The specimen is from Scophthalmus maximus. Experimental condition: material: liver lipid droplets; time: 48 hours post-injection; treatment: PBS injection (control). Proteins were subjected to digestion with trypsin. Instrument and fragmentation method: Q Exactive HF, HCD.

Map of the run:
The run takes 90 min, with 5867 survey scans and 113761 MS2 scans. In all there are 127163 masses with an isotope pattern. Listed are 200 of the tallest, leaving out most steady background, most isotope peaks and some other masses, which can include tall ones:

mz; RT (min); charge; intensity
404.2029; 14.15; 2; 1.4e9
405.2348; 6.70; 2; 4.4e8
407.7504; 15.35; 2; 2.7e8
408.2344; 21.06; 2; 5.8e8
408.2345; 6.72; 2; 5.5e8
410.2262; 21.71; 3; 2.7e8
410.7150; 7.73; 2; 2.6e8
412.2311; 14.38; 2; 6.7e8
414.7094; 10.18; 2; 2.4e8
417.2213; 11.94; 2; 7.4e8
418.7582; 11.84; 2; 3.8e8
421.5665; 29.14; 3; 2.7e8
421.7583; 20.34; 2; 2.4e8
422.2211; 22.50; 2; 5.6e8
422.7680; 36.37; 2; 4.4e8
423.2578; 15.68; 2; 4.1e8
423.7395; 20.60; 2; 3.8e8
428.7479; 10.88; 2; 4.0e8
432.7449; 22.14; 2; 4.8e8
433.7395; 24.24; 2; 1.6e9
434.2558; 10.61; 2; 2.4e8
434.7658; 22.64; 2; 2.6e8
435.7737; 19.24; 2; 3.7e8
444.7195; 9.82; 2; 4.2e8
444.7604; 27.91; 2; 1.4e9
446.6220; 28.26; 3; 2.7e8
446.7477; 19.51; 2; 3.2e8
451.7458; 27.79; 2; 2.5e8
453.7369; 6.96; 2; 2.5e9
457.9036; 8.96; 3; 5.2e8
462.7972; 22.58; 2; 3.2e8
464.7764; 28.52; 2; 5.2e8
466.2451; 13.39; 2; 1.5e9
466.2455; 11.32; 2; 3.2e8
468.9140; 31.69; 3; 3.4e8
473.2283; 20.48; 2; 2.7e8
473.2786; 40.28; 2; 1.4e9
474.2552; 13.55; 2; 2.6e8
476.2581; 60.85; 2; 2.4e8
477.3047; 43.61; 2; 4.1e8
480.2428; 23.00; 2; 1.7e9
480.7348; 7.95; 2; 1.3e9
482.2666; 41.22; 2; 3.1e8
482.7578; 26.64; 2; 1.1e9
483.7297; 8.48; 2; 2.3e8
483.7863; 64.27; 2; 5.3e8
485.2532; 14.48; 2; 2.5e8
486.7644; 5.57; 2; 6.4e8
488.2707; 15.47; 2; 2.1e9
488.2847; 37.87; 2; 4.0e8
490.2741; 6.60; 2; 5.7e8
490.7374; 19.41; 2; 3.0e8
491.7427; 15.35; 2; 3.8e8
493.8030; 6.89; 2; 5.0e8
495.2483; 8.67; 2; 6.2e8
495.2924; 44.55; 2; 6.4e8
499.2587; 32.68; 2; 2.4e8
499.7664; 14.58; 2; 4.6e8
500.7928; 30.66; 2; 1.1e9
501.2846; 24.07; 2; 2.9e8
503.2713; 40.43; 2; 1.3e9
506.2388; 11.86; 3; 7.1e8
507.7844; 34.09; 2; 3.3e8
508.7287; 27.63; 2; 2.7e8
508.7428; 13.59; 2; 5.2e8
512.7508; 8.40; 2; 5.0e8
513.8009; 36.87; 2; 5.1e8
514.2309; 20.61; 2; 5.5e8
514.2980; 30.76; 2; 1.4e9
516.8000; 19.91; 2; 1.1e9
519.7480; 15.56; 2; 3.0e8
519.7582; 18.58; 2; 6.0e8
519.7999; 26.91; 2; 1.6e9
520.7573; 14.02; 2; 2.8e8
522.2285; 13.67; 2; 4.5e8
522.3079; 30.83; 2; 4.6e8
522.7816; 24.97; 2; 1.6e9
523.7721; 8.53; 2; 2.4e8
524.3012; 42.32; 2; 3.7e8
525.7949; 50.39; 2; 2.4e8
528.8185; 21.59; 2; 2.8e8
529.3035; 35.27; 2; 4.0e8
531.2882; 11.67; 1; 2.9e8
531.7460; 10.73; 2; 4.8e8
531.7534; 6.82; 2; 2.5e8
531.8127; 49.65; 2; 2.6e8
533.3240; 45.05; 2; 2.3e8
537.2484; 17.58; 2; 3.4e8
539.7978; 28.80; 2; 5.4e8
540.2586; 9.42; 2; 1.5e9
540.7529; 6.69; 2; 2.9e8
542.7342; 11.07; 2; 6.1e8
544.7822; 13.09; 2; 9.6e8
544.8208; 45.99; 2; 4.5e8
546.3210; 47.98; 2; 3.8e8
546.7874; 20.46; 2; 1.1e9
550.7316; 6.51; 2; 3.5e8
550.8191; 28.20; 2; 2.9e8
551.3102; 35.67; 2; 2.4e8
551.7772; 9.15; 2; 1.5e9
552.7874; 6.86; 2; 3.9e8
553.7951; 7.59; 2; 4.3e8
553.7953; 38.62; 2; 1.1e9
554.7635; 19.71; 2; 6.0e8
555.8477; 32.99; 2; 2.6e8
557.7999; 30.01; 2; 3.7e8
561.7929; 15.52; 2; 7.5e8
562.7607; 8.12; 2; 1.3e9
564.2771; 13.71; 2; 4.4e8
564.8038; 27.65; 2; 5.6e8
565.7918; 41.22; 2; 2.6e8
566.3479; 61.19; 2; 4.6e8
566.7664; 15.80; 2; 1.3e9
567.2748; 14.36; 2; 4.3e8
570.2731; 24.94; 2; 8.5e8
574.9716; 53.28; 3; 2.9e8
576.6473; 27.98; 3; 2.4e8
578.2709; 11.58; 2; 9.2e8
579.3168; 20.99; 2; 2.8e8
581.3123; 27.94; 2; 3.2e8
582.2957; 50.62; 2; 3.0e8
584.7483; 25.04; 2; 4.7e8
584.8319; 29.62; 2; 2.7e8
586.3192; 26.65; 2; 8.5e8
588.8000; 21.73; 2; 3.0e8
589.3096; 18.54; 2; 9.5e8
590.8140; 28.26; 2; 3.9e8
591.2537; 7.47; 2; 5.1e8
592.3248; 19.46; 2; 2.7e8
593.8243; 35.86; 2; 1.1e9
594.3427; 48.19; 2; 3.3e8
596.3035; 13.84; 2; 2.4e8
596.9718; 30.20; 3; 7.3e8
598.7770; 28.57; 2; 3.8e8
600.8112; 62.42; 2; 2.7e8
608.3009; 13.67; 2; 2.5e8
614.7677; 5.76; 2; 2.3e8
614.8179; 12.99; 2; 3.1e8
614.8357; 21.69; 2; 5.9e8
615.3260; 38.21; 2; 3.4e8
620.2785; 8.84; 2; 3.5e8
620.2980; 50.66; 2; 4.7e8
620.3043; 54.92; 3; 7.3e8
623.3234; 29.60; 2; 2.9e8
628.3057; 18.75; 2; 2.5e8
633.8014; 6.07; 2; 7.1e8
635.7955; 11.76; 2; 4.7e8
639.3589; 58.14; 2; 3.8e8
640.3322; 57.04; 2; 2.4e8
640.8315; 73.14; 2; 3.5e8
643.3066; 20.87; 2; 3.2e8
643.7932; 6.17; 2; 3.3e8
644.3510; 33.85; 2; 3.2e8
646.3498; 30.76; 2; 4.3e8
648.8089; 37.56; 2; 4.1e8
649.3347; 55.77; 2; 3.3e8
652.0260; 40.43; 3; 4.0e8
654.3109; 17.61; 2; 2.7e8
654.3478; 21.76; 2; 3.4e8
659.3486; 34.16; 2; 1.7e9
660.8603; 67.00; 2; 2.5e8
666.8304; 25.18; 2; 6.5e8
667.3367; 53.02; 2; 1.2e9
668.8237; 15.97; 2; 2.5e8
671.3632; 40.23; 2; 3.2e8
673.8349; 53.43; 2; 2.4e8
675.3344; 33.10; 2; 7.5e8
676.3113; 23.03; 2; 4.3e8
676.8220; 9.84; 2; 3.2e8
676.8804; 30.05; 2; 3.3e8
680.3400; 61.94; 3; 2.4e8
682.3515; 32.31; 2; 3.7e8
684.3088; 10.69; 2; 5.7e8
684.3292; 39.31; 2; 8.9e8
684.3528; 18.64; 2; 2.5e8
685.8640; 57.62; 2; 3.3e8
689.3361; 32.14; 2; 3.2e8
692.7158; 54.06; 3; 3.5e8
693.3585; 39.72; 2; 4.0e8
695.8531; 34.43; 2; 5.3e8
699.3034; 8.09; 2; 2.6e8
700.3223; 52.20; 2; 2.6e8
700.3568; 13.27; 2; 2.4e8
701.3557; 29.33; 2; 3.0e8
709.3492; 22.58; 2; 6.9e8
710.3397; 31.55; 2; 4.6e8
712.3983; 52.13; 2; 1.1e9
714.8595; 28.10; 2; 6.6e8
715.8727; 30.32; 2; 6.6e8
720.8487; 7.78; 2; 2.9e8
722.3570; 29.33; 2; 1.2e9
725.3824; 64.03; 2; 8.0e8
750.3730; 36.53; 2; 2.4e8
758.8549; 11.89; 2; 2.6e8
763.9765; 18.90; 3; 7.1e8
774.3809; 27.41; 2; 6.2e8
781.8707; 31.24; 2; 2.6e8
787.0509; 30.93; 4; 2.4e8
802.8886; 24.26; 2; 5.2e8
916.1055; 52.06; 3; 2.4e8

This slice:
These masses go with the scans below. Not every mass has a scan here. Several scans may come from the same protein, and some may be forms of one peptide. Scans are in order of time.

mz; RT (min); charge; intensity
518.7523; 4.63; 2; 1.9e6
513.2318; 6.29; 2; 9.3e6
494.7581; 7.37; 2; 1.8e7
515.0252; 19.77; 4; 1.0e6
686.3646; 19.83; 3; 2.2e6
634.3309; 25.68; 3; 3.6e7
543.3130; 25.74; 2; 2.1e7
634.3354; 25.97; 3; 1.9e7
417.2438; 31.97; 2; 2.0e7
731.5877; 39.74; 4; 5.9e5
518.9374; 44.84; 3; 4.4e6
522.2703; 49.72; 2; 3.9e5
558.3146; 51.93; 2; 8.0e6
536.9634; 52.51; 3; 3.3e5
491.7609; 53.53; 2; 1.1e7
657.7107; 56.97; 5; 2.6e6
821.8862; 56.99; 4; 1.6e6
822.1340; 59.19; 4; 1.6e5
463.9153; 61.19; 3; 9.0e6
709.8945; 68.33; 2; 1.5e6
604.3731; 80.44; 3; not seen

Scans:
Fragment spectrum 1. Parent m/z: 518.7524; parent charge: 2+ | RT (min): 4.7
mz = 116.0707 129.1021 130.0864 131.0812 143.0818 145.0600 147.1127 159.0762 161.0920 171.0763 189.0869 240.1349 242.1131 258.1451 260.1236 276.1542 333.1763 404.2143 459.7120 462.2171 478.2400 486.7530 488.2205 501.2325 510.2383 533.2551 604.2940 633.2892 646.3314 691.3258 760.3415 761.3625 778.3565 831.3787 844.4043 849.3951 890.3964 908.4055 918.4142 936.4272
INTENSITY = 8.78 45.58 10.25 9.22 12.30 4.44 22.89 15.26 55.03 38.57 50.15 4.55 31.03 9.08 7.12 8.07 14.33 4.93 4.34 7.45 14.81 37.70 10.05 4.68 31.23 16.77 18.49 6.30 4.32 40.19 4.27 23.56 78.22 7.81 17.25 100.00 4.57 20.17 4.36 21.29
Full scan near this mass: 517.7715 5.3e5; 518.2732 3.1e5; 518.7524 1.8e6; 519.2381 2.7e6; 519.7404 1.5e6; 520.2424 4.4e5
Interpretation: KM(+15.99)DEIQEK
Estimated probability: 0.99
Protein: Uncharacterized protein (F2P81_021490, A0A6A4RXC6)
Peak identities: 129.1021 y1-H2O | 486.7530 precursor-CH4SO^2+ | 510.2383 precursor-NH3^2+ | 761.3625 b6 | 147.1127 y1 | 908.4055 y7 | 844.4043 y7-CH4SO | 130.0864 y1-NH3 | 258.1451 y2-H2O | 276.1542 y2 | 633.2892 b5 | 404.2143 y3 | 890.3964 b7 | 646.3314 y5
Looks chimeric with: TSASSAAEGEK [z=2] - 189.0869 b2 | 260.1236 b3 | 333.1763 y3 | 462.2171 y4 | 533.2551 y5 | 604.2940 y6 | 691.3258 y7 | 778.3565 y8 | 849.3951 y9 | 936.4272 y10

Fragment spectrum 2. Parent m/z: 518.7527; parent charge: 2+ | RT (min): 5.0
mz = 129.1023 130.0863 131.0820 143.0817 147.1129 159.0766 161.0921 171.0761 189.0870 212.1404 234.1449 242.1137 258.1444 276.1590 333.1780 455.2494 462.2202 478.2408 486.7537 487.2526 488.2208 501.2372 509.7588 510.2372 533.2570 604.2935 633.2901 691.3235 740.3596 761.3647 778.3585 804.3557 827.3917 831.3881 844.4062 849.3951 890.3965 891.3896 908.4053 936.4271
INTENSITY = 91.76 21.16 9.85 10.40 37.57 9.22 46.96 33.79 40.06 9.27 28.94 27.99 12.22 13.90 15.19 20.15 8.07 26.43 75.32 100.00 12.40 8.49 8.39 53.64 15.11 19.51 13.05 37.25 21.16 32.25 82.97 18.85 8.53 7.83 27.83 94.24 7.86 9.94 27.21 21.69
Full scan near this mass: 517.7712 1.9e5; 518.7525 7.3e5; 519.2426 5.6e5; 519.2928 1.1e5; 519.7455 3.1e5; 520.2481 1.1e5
Same precursor as scan 1 and at about the same time. Shared peaks include that scan's b5, b6, b7, y1, y2 and y7.
Interpretation: KM(+15.99)DEIQEK
Estimated probability: 0.99
Protein: Uncharacterized protein (F2P81_021490, A0A6A4RXC6)
Peak identities: 129.1023 y1-H2O | 486.7537 precursor-CH4SO^2+ | 510.2372 precursor-NH3^2+ | 147.1129 y1 | 761.3647 b6 | 844.4062 y7-CH4SO | 908.4053 y7 | 130.0863 y1-NH3 | 276.1590 y2 | 633.2901 b5 | 258.1444 y2-H2O | 891.3896 y7-NH3 | 212.1404 b2-CH4SO | 890.3965 b7
Looks chimeric with: TSASSAAEGEK [z=2] - 189.0870 b2 | 333.1780 y3 | 462.2202 y4 | 533.2570 y5 | 604.2935 y6 | 691.3235 y7 | 778.3585 y8 | 849.3951 y9 | 936.4271 y10

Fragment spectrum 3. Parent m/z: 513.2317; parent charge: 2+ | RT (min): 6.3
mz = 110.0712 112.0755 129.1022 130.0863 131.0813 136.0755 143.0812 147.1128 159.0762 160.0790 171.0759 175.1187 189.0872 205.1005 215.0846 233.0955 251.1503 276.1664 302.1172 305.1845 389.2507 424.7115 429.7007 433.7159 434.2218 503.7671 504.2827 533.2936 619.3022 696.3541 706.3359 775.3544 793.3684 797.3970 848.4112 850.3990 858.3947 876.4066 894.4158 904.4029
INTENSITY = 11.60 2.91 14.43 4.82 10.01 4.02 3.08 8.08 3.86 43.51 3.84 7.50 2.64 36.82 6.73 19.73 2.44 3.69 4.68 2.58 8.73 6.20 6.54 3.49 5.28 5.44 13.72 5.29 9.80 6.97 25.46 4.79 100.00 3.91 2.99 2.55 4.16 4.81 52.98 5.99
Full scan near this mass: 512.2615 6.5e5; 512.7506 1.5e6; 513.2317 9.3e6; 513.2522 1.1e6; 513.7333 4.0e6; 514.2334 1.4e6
Interpretation: MTSSDDITR
Estimated probability: 0.99
Protein: Uncharacterized protein (F2P81_021490, A0A6A4RXC6)
Peak identities: 793.3684 y7 | 894.4158 y8 | 205.1005 a2 | 706.3359 y6 | 233.0955 b2 | 504.2827 y4 | 619.3022 y5 | 389.2507 y3 | 175.1187 y1 | 215.0846 b2-H2O | 876.4066 y8-H2O | 775.3544 y7-H2O | 302.1172 b3-H2O | 171.0759 internal-TS-H2O | 276.1664 y2 | 189.0872 internal-TS

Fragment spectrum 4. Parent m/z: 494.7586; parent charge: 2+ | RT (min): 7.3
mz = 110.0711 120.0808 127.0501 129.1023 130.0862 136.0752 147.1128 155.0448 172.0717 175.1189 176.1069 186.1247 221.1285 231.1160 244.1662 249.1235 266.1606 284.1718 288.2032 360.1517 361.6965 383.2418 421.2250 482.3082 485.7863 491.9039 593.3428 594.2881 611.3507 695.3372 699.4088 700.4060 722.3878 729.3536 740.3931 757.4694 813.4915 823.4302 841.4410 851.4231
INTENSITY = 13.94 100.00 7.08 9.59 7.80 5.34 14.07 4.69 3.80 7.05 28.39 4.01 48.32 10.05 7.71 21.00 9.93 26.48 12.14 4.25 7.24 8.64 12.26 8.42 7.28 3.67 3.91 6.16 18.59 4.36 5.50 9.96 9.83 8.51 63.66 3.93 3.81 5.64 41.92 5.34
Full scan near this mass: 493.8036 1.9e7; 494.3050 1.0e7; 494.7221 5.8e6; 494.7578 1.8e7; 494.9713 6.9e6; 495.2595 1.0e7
Interpretation: FTEEVVHK
Estimated probability: 0.99
Protein: Uncharacterized protein (F2P81_021490, A0A6A4RXC6)
Peak identities: 120.0808 immonium F | 740.3931 y6 | 221.1285 a2 | 841.4410 y7 | 284.1718 y2 | 249.1235 b2 | 611.3507 y5 | 147.1128 y1 | 110.0711 immonium H | 421.2250 y7^2+ | 231.1160 b2-H2O | 266.1606 y2-H2O | 722.3878 y6-H2O | 129.1023 y1-H2O | 383.2418 y3 | 482.3082 y4 | 130.0862 y1-NH3 | 361.6965 y6-H2O^2+ | 823.4302 y7-H2O | 360.1517 b3-H2O | 593.3428 y5-H2O

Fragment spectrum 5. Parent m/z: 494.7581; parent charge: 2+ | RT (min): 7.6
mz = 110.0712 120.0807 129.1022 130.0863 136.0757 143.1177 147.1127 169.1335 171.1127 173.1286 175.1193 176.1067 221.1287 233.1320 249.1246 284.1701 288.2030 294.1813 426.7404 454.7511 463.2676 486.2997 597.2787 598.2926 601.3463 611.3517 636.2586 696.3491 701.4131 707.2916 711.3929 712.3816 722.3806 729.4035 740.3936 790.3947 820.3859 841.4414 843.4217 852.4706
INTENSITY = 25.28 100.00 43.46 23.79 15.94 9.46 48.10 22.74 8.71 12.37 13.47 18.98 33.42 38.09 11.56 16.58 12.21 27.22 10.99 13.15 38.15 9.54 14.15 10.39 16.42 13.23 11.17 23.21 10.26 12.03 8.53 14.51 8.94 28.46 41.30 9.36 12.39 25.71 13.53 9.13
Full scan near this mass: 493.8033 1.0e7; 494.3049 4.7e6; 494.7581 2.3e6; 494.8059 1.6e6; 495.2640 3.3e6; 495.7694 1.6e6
The same precursor as scan 4 and at about the same time. The peaks in common include scan 4's b2, y1, y2, y5, y6 and y7.
Interpretation: FTEEVVHK
Estimated probability: 0.99
Protein: Uncharacterized protein (F2P81_021490, A0A6A4RXC6)
Peak identities: 120.0807 immonium F | 147.1127 y1 | 129.1022 y1-H2O | 740.3936 y6 | 221.1287 a2 | 841.4414 y7 | 110.0712 immonium H | 130.0863 y1-NH3 | 284.1701 y2 | 611.3517 y5 | 249.1246 b2 | 722.3806 y6-H2O

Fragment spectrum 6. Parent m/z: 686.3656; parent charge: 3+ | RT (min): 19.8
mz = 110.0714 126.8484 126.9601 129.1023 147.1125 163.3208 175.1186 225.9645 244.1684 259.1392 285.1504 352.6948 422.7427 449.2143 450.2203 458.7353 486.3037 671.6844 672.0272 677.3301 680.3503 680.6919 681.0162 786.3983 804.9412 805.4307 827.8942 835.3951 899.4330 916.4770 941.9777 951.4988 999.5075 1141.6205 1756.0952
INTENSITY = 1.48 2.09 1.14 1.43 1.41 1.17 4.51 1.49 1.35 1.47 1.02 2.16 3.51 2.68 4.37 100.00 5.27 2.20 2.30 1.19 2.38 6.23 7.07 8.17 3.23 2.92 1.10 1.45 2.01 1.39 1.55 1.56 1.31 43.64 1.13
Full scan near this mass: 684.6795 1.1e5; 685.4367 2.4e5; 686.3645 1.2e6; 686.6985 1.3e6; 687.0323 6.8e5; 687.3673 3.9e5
Interpretation: RYEVRPDPAGTTVEPITR
Estimated probability: 0.90
Protein: Uncharacterized protein (F2P81_021490, A0A6A4RXC6)
Peak identities: 458.7353 b7^2+ | 1141.6205 y11 | 786.3983 b14^2+ | 680.6919 precursor-NH3^3+ | 486.3037 y4 | 175.1186 y1 | 450.2203 b7-NH3^2+ | 804.9412 y15^2+ | 449.2143 b3 | 352.6948 b5^2+ | 899.4330 b7-NH3 | 941.9777 b17^2+ | 259.1392 y2-NH3

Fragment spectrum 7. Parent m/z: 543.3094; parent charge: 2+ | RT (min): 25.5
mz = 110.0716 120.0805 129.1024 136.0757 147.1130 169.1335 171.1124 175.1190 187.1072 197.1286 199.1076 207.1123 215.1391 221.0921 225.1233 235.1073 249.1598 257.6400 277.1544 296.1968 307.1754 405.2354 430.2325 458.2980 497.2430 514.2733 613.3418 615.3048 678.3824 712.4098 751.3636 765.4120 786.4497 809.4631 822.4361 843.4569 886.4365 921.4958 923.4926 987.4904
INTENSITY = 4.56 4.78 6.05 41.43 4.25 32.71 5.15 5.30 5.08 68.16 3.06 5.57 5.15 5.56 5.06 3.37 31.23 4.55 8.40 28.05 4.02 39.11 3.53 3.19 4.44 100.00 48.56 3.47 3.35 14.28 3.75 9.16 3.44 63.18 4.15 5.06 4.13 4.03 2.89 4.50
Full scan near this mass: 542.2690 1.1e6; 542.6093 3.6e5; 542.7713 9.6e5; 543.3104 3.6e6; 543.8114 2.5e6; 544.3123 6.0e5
Interpretation: LYPVVPGNAR
Estimated probability: 0.99
Protein: Uncharacterized protein (F2P81_021490, A0A6A4RXC6)
Peak identities: 514.2733 y5 | 197.1286 internal-PV | 809.4631 y8 | 613.3418 y6 | 136.0757 immonium Y | 405.2354 y8^2+ | 169.1335 internal-PV-CO | 249.1598 a2 | 296.1968 internal-PVV | 712.4098 y7 | 277.1544 b2 | 175.1190 y1 | 257.6400 y5^2+ | 497.2430 y5-NH3 | 307.1754 y6^2+

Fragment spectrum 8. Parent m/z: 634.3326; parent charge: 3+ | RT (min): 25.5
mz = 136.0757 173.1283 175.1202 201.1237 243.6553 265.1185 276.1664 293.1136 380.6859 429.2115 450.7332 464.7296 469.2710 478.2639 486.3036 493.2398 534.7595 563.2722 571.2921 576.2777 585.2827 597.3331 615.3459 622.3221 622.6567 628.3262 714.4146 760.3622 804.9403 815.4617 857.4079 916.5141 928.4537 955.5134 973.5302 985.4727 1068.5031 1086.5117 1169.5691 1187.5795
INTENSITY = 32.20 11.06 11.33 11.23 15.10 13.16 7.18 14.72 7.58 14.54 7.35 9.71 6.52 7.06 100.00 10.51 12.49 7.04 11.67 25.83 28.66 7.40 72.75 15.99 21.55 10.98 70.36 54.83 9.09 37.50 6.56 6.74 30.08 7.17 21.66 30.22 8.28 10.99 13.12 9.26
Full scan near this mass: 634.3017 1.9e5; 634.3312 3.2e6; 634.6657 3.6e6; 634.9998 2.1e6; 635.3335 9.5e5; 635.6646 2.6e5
Relative to scan 6, the neutral mass is about 156.10 Da lighter. Recurring here: that scan's y1, y4 and y15^2+. Moved by the same mass, divided by the ion's charge: that scan's b3 to 293.1136 (b2 here), b7^2+ to 380.6859 (b6^2+ here).
Interpretation: YEVRPDPAGTTVEPITR
Estimated probability: 0.99
Protein: Uncharacterized protein (F2P81_021490, A0A6A4RXC6)
Peak identities: 486.3036 y4 | 615.3459 y5 | 714.4146 y6 | 760.3622 b6 | 815.4617 y7 | 136.0757 immonium Y | 985.4727 b9 | 928.4537 b8 | 585.2827 b11-H2O^2+ | 973.5302 y9 | 243.6553 y4^2+ | 293.1136 b2 | 429.2115 b7^2+ | 265.1185 a2 | 1169.5691 b11-H2O | 534.7595 b10-H2O^2+ | 175.1202 y1 | 201.1237 internal-TV | 173.1283 internal-TV-CO | 1086.5117 b10 | 628.3262 precursor-H2O^3+ | 493.2398 b9^2+ | 464.7296 b8^2+ | 1187.5795 b11 | 804.9403 y15^2+ | 1068.5031 b10-H2O | 380.6859 b6^2+ | 597.3331 y5-H2O | 276.1664 y2 | 955.5134 y9-H2O | 478.2639 y9-H2O^2+ | 916.5141 y8 | 857.4079 b7

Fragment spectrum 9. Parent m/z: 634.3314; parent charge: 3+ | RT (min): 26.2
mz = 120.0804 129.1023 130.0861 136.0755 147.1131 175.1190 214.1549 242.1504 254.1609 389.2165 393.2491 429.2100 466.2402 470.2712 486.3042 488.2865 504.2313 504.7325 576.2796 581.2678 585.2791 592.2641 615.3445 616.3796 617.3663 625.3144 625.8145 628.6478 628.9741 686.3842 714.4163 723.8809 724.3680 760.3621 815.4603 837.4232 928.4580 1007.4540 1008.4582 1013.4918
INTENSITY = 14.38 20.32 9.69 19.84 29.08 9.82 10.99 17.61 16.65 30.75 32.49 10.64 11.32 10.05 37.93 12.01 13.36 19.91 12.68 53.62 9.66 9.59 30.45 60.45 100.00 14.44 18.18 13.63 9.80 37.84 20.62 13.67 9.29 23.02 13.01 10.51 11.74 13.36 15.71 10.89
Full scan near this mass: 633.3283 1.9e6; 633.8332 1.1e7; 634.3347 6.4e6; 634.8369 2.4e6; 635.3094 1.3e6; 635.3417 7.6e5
Same precursor as scan 8. Shared peaks include that scan's b6, b7^2+, b8, y1, y4, y5, y6 and y7.
Interpretation: YEVRPDPAGTTVEPITR
Estimated probability: 0.99
Protein: Uncharacterized protein (F2P81_021490, A0A6A4RXC6)
Peak identities: 486.3042 y4 | 615.3445 y5 | 760.3621 b6 | 714.4163 y6 | 136.0755 immonium Y | 628.6478 precursor-NH3^3+ | 815.4603 y7 | 928.4580 b8 | 466.2402 internal-RPDP | 429.2100 b7^2+ | 175.1190 y1 | 585.2791 b11-H2O^2+

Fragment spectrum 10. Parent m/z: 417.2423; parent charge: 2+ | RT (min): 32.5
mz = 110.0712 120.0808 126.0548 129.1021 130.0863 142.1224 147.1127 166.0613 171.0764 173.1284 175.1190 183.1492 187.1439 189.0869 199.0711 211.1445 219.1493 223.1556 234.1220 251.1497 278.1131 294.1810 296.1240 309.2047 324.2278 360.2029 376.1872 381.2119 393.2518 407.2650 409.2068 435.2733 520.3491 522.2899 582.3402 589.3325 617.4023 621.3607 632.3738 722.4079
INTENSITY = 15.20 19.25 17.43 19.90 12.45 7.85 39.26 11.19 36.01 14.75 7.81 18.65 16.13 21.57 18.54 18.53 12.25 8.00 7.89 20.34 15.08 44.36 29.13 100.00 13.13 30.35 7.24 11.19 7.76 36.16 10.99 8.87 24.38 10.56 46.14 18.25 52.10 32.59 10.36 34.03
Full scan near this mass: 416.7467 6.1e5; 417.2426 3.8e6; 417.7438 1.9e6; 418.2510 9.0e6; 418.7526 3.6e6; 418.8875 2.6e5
Interpretation: unknown

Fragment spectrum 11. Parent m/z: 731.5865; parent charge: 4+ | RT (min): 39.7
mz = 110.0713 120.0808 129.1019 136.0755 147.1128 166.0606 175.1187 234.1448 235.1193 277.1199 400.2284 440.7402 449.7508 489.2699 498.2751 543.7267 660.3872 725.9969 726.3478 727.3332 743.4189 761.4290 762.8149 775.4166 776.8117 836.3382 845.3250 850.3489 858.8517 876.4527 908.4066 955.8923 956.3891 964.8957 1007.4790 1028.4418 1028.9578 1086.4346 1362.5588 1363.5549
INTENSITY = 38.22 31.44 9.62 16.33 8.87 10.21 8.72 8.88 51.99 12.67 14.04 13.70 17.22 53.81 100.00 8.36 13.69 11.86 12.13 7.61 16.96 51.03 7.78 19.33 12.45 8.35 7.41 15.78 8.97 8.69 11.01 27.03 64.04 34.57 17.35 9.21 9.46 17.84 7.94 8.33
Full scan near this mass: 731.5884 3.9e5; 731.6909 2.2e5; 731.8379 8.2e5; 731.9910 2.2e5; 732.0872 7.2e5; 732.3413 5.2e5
Interpretation: QLC(+57.02)HYAVSNDEDHFPDPHTFIPQR
Estimated probability: 0.90
Protein: Uncharacterized protein (F2P81_021490, A0A6A4RXC6)
Peak identities: 498.2751 y8^2+ | 956.3891 b16-NH3^2+ | 489.2699 y8-H2O^2+ | 235.1193 internal-PH | 761.4290 y6 | 110.0713 immonium H | 964.8957 b16^2+ | 120.0808 immonium F | 955.8923 b16-H2O^2+ | 449.7508 y7^2+ | 743.4189 y6-H2O | 136.0755 immonium Y | 850.3489 b14-NH3^2+ | 400.2284 y3 | 440.7402 y7-H2O^2+ | 660.3872 y5 | 776.8117 b13-NH3^2+ | 858.8517 b14^2+ | 175.1187 y1 | 727.3332 precursor-NH3^4+

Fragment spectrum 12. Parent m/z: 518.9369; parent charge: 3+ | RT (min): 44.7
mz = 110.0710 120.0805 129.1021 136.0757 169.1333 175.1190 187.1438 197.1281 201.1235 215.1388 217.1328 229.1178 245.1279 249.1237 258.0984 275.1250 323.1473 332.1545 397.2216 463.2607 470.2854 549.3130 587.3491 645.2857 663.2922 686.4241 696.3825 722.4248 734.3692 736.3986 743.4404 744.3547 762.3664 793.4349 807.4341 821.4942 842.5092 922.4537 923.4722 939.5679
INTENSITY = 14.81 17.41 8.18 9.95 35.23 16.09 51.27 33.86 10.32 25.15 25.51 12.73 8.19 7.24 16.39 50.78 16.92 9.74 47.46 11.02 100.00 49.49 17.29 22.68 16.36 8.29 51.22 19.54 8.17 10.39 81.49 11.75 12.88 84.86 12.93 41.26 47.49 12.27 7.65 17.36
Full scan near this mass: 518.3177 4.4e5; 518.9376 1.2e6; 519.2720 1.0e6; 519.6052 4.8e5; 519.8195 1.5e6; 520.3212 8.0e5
Interpretation: HHPFGSVPFGFGIR
Estimated probability: 0.90
Protein: Uncharacterized protein (F2P81_021490, A0A6A4RXC6)
Peak identities: 793.4349 y7 | 696.3825 y6 | 275.1250 b2 | 549.3130 y5 | 397.2216 y7^2+ | 645.2857 b6-H2O | 120.0805 immonium F | 323.1473 b6-H2O^2+ | 175.1190 y1 | 110.0710 immonium H | 762.3664 b7 | 744.3547 b7-H2O | 332.1545 b6^2+ | 734.3692 a7

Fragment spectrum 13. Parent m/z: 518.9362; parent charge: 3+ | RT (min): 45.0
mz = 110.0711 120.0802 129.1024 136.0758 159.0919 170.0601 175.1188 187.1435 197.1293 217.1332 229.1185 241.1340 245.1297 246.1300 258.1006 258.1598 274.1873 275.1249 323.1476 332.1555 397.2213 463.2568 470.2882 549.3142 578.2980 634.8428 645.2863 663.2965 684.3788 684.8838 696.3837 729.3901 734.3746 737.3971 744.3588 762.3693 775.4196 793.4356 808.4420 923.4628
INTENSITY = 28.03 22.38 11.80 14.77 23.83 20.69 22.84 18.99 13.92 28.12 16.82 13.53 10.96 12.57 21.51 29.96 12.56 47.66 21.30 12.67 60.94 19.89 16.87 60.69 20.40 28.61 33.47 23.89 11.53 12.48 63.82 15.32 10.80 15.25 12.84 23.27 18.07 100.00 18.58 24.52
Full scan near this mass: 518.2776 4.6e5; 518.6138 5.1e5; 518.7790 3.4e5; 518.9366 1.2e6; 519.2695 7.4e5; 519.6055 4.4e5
The same precursor as scan 12 and at about the same time. The peaks in common include scan 12's b2, b6^2+, b7, y1, y5, y6, y7 and y7^2+.
Interpretation: HHPFGSVPFGFGIR
Estimated probability: 0.90
Protein: Uncharacterized protein (F2P81_021490, A0A6A4RXC6)
Peak identities: 793.4356 y7 | 696.3837 y6 | 397.2213 y7^2+ | 549.3142 y5 | 275.1249 b2 | 645.2863 b6-H2O | 217.1332 internal-PF-CO | 110.0711 immonium H | 663.2965 b6 | 762.3693 b7 | 175.1188 y1 | 120.0802 immonium F | 323.1476 b6-H2O^2+ | 197.1293 internal-VP | 744.3588 b7-H2O | 332.1555 b6^2+ | 245.1297 internal-PF | 734.3746 a7

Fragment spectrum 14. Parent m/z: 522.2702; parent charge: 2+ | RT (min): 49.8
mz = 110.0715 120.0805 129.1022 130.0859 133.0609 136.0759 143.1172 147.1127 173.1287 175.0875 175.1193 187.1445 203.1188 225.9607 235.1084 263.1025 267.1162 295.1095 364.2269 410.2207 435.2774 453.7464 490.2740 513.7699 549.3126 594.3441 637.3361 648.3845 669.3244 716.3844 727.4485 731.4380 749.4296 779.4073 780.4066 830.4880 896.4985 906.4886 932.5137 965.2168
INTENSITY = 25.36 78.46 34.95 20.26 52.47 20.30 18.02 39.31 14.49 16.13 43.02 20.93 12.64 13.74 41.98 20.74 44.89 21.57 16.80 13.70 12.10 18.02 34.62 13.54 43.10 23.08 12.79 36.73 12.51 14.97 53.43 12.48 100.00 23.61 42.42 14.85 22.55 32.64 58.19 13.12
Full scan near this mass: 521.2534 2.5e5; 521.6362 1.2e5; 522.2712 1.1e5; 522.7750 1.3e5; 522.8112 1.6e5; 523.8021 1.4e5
Interpretation: M(+15.99)FTVNFLR
Estimated probability: 0.99
Protein: Galectin (LOC118289896, A0A8D2ZZU8)
Peak identities: 749.4296 y6 | 120.0805 immonium F | 267.1162 a2 | 549.3126 y4 | 175.1193 y1 | 648.3845 y5 | 490.2740 precursor-CH4SO^2+ | 896.4985 y7 | 295.1095 b2 | 435.2774 y3

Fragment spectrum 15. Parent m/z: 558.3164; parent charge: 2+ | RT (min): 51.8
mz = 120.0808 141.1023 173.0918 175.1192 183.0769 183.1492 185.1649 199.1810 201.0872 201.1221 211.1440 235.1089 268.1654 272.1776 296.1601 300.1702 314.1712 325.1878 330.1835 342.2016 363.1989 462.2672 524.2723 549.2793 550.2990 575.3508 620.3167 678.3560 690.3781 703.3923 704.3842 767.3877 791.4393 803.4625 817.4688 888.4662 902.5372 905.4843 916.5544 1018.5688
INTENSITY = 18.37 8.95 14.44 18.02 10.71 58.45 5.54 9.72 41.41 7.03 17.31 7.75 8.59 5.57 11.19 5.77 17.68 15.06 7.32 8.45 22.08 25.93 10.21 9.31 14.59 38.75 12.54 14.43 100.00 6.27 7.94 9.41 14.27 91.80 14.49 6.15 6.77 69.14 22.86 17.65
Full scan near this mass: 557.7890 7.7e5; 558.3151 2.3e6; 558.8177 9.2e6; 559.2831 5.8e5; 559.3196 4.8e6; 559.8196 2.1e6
Interpretation: PINLQFLDR
Estimated probability: 0.99
Protein: Uncharacterized protein (F2P81_021490, A0A6A4RXC6)
Peak identities: 905.4843 y7 | 183.1492 a2 | 120.0808 immonium F | 175.1192 y1 | 1018.5688 y8 | 211.1440 b2 | 325.1878 b3 | 550.2990 y4 | 678.3560 y5 | 791.4393 y6 | 888.4662 y7-NH3

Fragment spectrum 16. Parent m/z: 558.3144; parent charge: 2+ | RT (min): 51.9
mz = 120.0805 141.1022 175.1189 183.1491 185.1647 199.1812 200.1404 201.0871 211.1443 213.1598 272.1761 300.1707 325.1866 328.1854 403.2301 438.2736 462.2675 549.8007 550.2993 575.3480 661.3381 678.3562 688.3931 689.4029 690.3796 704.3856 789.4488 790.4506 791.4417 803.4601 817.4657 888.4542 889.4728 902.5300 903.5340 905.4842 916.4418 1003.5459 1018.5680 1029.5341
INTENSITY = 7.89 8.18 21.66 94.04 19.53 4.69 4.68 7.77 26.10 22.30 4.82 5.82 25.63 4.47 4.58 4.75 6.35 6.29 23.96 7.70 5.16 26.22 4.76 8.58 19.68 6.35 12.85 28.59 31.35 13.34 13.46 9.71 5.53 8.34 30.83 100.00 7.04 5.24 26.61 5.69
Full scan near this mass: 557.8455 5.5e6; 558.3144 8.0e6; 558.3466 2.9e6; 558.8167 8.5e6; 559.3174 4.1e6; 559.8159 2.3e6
The same precursor as scan 15 and at about the same time. The peaks in common include scan 15's b2, b3, y1, y4, y5, y6, y7 and y8.
Interpretation: PINLQFLDR
Estimated probability: 0.99
Protein: Uncharacterized protein (F2P81_021490, A0A6A4RXC6)
Peak identities: 905.4842 y7 | 183.1491 a2 | 791.4417 y6 | 1018.5680 y8 | 678.3562 y5 | 211.1443 b2 | 325.1866 b3 | 550.2993 y4 | 175.1189 y1 | 888.4542 y7-NH3 | 120.0805 immonium F | 549.8007 precursor-NH3^2+ | 438.2736 b4 | 403.2301 y3

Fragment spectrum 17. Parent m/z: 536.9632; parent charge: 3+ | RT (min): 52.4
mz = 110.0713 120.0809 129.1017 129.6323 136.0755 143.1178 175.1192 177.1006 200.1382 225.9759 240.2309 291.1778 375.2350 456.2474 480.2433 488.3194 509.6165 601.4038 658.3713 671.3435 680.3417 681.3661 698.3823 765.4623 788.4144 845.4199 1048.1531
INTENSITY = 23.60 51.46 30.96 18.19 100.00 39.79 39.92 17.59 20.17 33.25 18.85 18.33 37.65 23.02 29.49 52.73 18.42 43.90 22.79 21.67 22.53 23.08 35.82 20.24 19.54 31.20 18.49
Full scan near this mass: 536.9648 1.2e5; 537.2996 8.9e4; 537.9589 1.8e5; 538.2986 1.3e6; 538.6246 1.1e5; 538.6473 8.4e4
Interpretation: RVAELEM(+15.99)YLLLSR
Estimated probability: 0.98
Protein: Uncharacterized protein (F2P81_021490, A0A6A4RXC6)
Peak identities: 136.0755 immonium Y | 488.3194 y4 | 120.0809 b2-NH3^2+ | 601.4038 y5 | 175.1192 y1 | 375.2350 y3 | 698.3823 b6 | 845.4199 b7

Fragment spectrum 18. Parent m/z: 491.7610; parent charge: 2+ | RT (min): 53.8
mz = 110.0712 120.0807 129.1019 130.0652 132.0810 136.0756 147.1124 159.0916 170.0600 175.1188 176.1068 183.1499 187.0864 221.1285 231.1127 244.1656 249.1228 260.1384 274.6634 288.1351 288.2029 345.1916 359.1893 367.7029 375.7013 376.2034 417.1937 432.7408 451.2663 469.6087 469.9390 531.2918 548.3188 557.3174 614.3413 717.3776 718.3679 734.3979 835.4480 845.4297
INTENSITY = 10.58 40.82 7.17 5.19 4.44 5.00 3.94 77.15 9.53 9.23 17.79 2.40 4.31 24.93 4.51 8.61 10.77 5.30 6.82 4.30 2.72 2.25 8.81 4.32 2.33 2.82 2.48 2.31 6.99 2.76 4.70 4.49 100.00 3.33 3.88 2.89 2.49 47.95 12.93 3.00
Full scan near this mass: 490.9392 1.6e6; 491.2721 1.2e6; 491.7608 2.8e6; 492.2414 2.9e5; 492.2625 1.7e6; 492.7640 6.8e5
Interpretation: FTWPYLR
Estimated probability: 0.99
Protein: Uncharacterized protein (F2P81_021490, A0A6A4RXC6)
Peak identities: 548.3188 y4 | 159.0916 immonium W | 734.3979 y5 | 120.0807 immonium F | 221.1285 a2 | 835.4480 y6 | 249.1228 b2 | 175.1188 y1 | 359.1893 y5-NH3^2+ | 451.2663 y3 | 274.6634 y4^2+ | 260.1384 internal-TW-CO | 136.0756 immonium Y | 231.1127 b2-H2O | 531.2918 y4-NH3 | 367.7029 y5^2+ | 288.1351 internal-TW | 717.3776 y5-NH3 | 288.2029 y2 | 417.1937 b3-H2O

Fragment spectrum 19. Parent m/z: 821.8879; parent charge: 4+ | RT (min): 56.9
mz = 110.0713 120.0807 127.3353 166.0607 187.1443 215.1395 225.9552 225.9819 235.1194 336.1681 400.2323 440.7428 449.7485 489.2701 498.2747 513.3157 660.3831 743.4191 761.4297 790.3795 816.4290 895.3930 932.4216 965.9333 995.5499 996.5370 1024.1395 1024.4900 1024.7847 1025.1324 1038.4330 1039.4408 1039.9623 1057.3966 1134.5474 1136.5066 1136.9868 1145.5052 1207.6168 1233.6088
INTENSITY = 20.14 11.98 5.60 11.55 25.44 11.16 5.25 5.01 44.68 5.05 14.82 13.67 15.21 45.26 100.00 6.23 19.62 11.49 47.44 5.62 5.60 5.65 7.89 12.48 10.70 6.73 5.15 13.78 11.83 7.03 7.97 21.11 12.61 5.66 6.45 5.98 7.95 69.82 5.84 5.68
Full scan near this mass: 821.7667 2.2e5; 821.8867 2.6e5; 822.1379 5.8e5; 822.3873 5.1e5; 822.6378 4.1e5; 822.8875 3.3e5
Compared with scan 11, the neutral mass is about 361.21 Da heavier. The peaks in common include scan 11's y3, y5, y6, y7^2+ and y8^2+. Shifted by that mass, divided by the ion's charge: scan 11's b14^2+ to 1039.4408 (b17^2+ here), b16^2+ to 1145.5052 (b19^2+ here).
Interpretation: TLFQLC(+57.02)HYAVSNDEDHFPDPHTFIPQR
Estimated probability: 0.90
Protein: Uncharacterized protein (F2P81_021490, A0A6A4RXC6)
Peak identities: 498.2747 y8^2+ | 1145.5052 b19^2+ | 761.4297 y6 | 489.2701 y8-H2O^2+ | 235.1194 internal-PH | 187.1443 a2 | 1039.4408 b17^2+ | 110.0713 immonium H | 660.3831 y5 | 449.7485 y7^2+ | 400.2323 y3 | 440.7428 y7-H2O^2+ | 965.9333 b16^2+ | 120.0807 immonium F | 743.4191 y6-H2O | 215.1395 b2 | 995.5499 y8 | 1136.9868 b19-NH3^2+ | 932.4216 y23^3+ | 1134.5474 b9 | 513.3157 y4 | 1136.5066 b19-H2O^2+ | 1207.6168 y10 | 1233.6088 b10 | 1024.1395 y25^3+ | 336.1681 internal-PHT

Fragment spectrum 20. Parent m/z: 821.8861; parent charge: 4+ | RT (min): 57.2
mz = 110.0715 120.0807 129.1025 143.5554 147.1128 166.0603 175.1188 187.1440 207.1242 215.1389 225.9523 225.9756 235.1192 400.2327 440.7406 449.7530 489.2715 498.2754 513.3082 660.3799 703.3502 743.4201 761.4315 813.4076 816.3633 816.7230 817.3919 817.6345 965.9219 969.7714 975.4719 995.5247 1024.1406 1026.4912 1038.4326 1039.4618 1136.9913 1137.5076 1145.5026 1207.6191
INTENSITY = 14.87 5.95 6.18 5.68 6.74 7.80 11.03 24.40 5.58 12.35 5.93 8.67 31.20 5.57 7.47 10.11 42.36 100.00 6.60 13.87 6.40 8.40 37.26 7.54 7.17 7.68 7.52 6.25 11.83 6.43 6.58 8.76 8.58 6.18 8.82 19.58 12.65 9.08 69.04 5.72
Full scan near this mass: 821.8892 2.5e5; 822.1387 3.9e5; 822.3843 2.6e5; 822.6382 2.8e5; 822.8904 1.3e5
Same precursor as scan 19 and at about the same time. Shared peaks include scan 19's y3, y4, y5, y6, y7^2+, y8^2+, y10 and y25^3+.
Interpretation: TLFQLC(+57.02)HYAVSNDEDHFPDPHTFIPQR
Estimated probability: 0.90
Protein: Uncharacterized protein (F2P81_021490, A0A6A4RXC6)
Peak identities: 498.2754 y8^2+ | 1145.5026 b19^2+ | 489.2715 y8-H2O^2+ | 761.4315 y6 | 235.1192 internal-PH | 187.1440 a2 | 1039.4618 b17^2+ | 110.0715 immonium H | 660.3799 y5 | 1136.9913 b19-NH3^2+ | 215.1389 b2 | 965.9219 b16^2+ | 175.1188 y1 | 449.7530 y7^2+ | 995.5247 y8 | 1024.1406 y25^3+ | 743.4201 y6-H2O | 817.3919 precursor-H2O^4+ | 440.7406 y7-H2O^2+ | 513.3082 y4 | 817.6345 precursor-NH3^4+ | 120.0807 immonium F | 1207.6191 y10 | 207.1242 internal-PH-CO | 400.2327 y3

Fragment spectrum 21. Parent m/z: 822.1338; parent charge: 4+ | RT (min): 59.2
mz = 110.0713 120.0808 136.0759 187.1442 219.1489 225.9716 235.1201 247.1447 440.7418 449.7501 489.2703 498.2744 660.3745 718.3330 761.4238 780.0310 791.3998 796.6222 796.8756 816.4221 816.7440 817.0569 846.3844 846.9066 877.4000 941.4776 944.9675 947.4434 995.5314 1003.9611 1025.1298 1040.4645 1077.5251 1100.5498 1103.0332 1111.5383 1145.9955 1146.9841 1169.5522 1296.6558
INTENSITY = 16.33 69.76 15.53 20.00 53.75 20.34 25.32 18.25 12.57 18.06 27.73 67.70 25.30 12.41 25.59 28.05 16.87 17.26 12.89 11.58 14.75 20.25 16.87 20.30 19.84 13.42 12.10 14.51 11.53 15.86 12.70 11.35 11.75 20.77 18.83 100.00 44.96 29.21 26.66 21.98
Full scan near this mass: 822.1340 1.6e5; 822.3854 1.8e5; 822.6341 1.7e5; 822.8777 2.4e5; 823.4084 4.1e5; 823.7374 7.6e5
Interpretation: TLFQLC(+57.02)HYAVSN(+0.98)DEDHFPDPHTFIPQR
Estimated probability: 0.50
Next best: TLFQLC(+57.02)HYAVSNDEDHFPDPHTFIPQR with an M+1 precursor - 0.05
Protein: Uncharacterized protein (F2P81_021490, A0A6A4RXC6), if the peptide is right
Peak identities under the best match: 120.0808 immonium F | 498.2744 y8^2+ | 1145.9955 b19^2+ | 489.2703 y8-H2O^2+ | 761.4238 y6 | 660.3745 y5 | 187.1442 a2 | 449.7501 y7^2+ | 110.0713 immonium H | 136.0759 immonium Y | 440.7418 y7-H2O^2+ | 718.3330 b12^2+ | 995.5314 y8

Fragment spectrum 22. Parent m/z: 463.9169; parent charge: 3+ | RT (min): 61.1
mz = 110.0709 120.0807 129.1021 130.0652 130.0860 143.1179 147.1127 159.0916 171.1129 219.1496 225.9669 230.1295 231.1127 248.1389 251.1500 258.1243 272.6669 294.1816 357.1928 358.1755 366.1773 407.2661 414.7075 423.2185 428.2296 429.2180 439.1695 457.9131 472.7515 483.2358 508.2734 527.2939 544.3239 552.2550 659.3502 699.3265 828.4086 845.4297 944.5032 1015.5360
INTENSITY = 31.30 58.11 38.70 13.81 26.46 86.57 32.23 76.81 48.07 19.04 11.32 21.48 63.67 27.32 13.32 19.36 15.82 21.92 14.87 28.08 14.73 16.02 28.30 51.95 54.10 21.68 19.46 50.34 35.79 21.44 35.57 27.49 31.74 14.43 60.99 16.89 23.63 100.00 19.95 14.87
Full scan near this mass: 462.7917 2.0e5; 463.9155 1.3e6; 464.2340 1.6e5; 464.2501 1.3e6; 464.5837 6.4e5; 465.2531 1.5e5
Interpretation: QFVAVWDHLFK
Estimated probability: 0.99
Protein: Uncharacterized protein (F2P81_021490, A0A6A4RXC6)
Peak identities: 845.4297 y6 | 143.1179 internal-VA-CO | 159.0916 immonium W | 659.3502 y5 | 120.0807 immonium F | 428.2296 b4-H2O | 423.2185 y6^2+ | 457.9131 precursor-H2O^3+ | 171.1129 internal-VA | 129.1021 y1-H2O | 472.7515 y7^2+ | 508.2734 y8^2+ | 147.1127 y1 | 544.3239 y4 | 110.0709 immonium H | 414.7075 y6-NH3^2+ | 358.1755 b3-NH3 | 527.2939 b5-H2O | 248.1389 a2 | 130.0860 y1-NH3 | 828.4086 b7-H2O | 294.1816 y2 | 429.2180 b4-NH3 | 483.2358 b8-H2O^2+ | 944.5032 y7 | 439.1695 internal-WDH | 258.1243 b2-H2O | 407.2661 y3 | 272.6669 y4^2+ | 357.1928 b3-H2O | 1015.5360 y8 | 366.1773 internal-DHL | 552.2550 internal-WDHL | 251.1500 internal-HL

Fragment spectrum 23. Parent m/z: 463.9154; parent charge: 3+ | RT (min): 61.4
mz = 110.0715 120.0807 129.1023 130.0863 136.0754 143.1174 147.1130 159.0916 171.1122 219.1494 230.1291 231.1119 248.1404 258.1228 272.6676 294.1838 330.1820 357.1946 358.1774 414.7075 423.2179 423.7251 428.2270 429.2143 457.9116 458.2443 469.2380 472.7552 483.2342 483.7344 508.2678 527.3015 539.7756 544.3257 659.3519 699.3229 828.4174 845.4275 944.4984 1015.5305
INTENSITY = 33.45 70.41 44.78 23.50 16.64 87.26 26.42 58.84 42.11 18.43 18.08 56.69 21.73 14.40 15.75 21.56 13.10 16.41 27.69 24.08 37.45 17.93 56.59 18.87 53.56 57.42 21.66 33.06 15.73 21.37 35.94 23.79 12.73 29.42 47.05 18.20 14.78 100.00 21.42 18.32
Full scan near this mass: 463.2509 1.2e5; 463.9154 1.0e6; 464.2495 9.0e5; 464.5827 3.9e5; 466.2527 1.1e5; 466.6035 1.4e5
Same precursor as scan 22 and at about the same time. The peaks in common include that scan's y4^2+, y5, y6, y6^2+, y7, y7^2+, y8 and y8^2+.
Interpretation: QFVAVWDHLFK
Estimated probability: 0.99
Protein: Uncharacterized protein (F2P81_021490, A0A6A4RXC6)
Peak identities: 845.4275 y6 | 143.1174 internal-VA-CO | 120.0807 immonium F | 159.0916 immonium W | 458.2443 precursor-NH3^3+ | 428.2270 b4-H2O | 457.9116 precursor-H2O^3+ | 659.3519 y5 | 129.1023 y1-H2O | 171.1122 internal-VA | 423.2179 y6^2+ | 508.2678 y8^2+ | 110.0715 immonium H | 472.7552 y7^2+ | 544.3257 y4 | 358.1774 b3-NH3 | 147.1130 y1 | 414.7075 y6-NH3^2+ | 527.3015 b5-H2O | 130.0863 y1-NH3 | 248.1404 a2 | 294.1838 y2 | 944.4984 y7 | 483.7344 b8-NH3^2+ | 429.2143 b4-NH3 | 1015.5305 y8 | 357.1946 b3-H2O | 272.6676 y4^2+ | 483.2342 b8-H2O^2+ | 828.4174 b7-H2O | 258.1228 b2-H2O | 330.1820 y5^2+ | 539.7756 b9-H2O^2+

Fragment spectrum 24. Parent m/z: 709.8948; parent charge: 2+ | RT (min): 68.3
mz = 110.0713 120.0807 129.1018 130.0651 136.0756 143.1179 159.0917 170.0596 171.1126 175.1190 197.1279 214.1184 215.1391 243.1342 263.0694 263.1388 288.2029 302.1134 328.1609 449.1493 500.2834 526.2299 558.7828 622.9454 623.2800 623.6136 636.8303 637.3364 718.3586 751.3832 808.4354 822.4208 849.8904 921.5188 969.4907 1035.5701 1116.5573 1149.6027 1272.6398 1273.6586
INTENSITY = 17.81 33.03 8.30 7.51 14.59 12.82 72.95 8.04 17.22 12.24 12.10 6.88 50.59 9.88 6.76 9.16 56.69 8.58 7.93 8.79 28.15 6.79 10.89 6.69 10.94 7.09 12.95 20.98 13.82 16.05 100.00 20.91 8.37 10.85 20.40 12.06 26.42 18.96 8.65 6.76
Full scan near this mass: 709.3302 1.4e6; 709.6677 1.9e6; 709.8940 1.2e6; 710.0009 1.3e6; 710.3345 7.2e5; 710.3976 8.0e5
Interpretation: VAVNNIPLFEFR
Estimated probability: 0.99
Protein: Galectin (LOC118289896, A0A8D2ZZU8)
Peak identities: 808.4354 y6 | 120.0807 immonium F | 1149.6027 y9 | 171.1126 b2 | 143.1179 a2 | 175.1190 y1 | 1035.5701 y8 | 921.5188 y7 | 328.1609 internal-VNN
Looks chimeric with: EIWDM(+15.99)YGVFFANHPDLR [z=3] - 243.1342 b2 | 288.2029 y2 | 500.2834 y4 | 751.3832 y6 | 822.4208 y7 | 969.4907 y8 | 1116.5573 y9 | 1272.6398 y11

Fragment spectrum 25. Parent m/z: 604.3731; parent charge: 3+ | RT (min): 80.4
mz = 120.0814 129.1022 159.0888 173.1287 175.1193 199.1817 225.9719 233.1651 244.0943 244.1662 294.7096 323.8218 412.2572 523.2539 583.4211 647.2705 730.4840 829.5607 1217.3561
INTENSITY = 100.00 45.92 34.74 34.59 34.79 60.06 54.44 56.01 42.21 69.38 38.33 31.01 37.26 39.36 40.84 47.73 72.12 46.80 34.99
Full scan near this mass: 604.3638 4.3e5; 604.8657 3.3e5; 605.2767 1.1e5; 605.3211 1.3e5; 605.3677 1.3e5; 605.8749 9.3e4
Interpretation: not identified

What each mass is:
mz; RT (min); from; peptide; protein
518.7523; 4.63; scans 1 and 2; KM(+15.99)DEIQEK; Uncharacterized protein (A0A6A4RXC6)
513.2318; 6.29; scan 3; MTSSDDITR; Uncharacterized protein (A0A6A4RXC6)
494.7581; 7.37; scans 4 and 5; FTEEVVHK; Uncharacterized protein (A0A6A4RXC6)
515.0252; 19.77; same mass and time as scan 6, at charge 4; RYEVRPDPAGTTVEPITR; Uncharacterized protein (A0A6A4RXC6)
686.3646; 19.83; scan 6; RYEVRPDPAGTTVEPITR; Uncharacterized protein (A0A6A4RXC6)
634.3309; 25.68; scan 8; YEVRPDPAGTTVEPITR; Uncharacterized protein (A0A6A4RXC6)
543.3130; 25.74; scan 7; LYPVVPGNAR; Uncharacterized protein (A0A6A4RXC6)
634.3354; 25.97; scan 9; YEVRPDPAGTTVEPITR; Uncharacterized protein (A0A6A4RXC6)
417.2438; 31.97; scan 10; unknown; -
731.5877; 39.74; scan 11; QLC(+57.02)HYAVSNDEDHFPDPHTFIPQR; Uncharacterized protein (A0A6A4RXC6)
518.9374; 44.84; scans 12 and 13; HHPFGSVPFGFGIR; Uncharacterized protein (A0A6A4RXC6)
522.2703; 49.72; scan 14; M(+15.99)FTVNFLR; Galectin (A0A8D2ZZU8)
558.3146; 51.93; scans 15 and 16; PINLQFLDR; Uncharacterized protein (A0A6A4RXC6)
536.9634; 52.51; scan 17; RVAELEM(+15.99)YLLLSR; Uncharacterized protein (A0A6A4RXC6)
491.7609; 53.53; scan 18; FTWPYLR; Uncharacterized protein (A0A6A4RXC6)
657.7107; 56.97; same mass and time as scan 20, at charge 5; TLFQLC(+57.02)HYAVSNDEDHFPDPHTFIPQR; Uncharacterized protein (A0A6A4RXC6)
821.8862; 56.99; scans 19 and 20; TLFQLC(+57.02)HYAVSNDEDHFPDPHTFIPQR; Uncharacterized protein (A0A6A4RXC6)
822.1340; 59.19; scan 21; TLFQLC(+57.02)HYAVSN(+0.98)DEDHFPDPHTFIPQR (only a guess); Uncharacterized protein (A0A6A4RXC6), if the peptide is right
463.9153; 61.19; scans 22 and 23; QFVAVWDHLFK; Uncharacterized protein (A0A6A4RXC6)
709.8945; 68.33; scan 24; VAVNNIPLFEFR; Galectin (A0A8D2ZZU8)
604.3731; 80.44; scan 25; unknown; -

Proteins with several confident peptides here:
- Scans 1, 2, 3, 4, 5, 6, 7, 8, 9, 11, 12, 13, 15, 16, 17, 18, 19, 20, 22 and 23: 13 peptides of Uncharacterized protein (F2P81_021490, A0A6A4RXC6). These scans cover residues 249-255, 259-285, 360-368, 382-391, 409-435, 446-459, 465-477, 481-498 and 506-514 of its 634 residues. Scan 21 may belong here too.
- Scans 14 and 24: 2 peptides of Galectin (LOC118289896, A0A8D2ZZU8). These scans cover residues 280-287 and 349-360 of its 389 residues.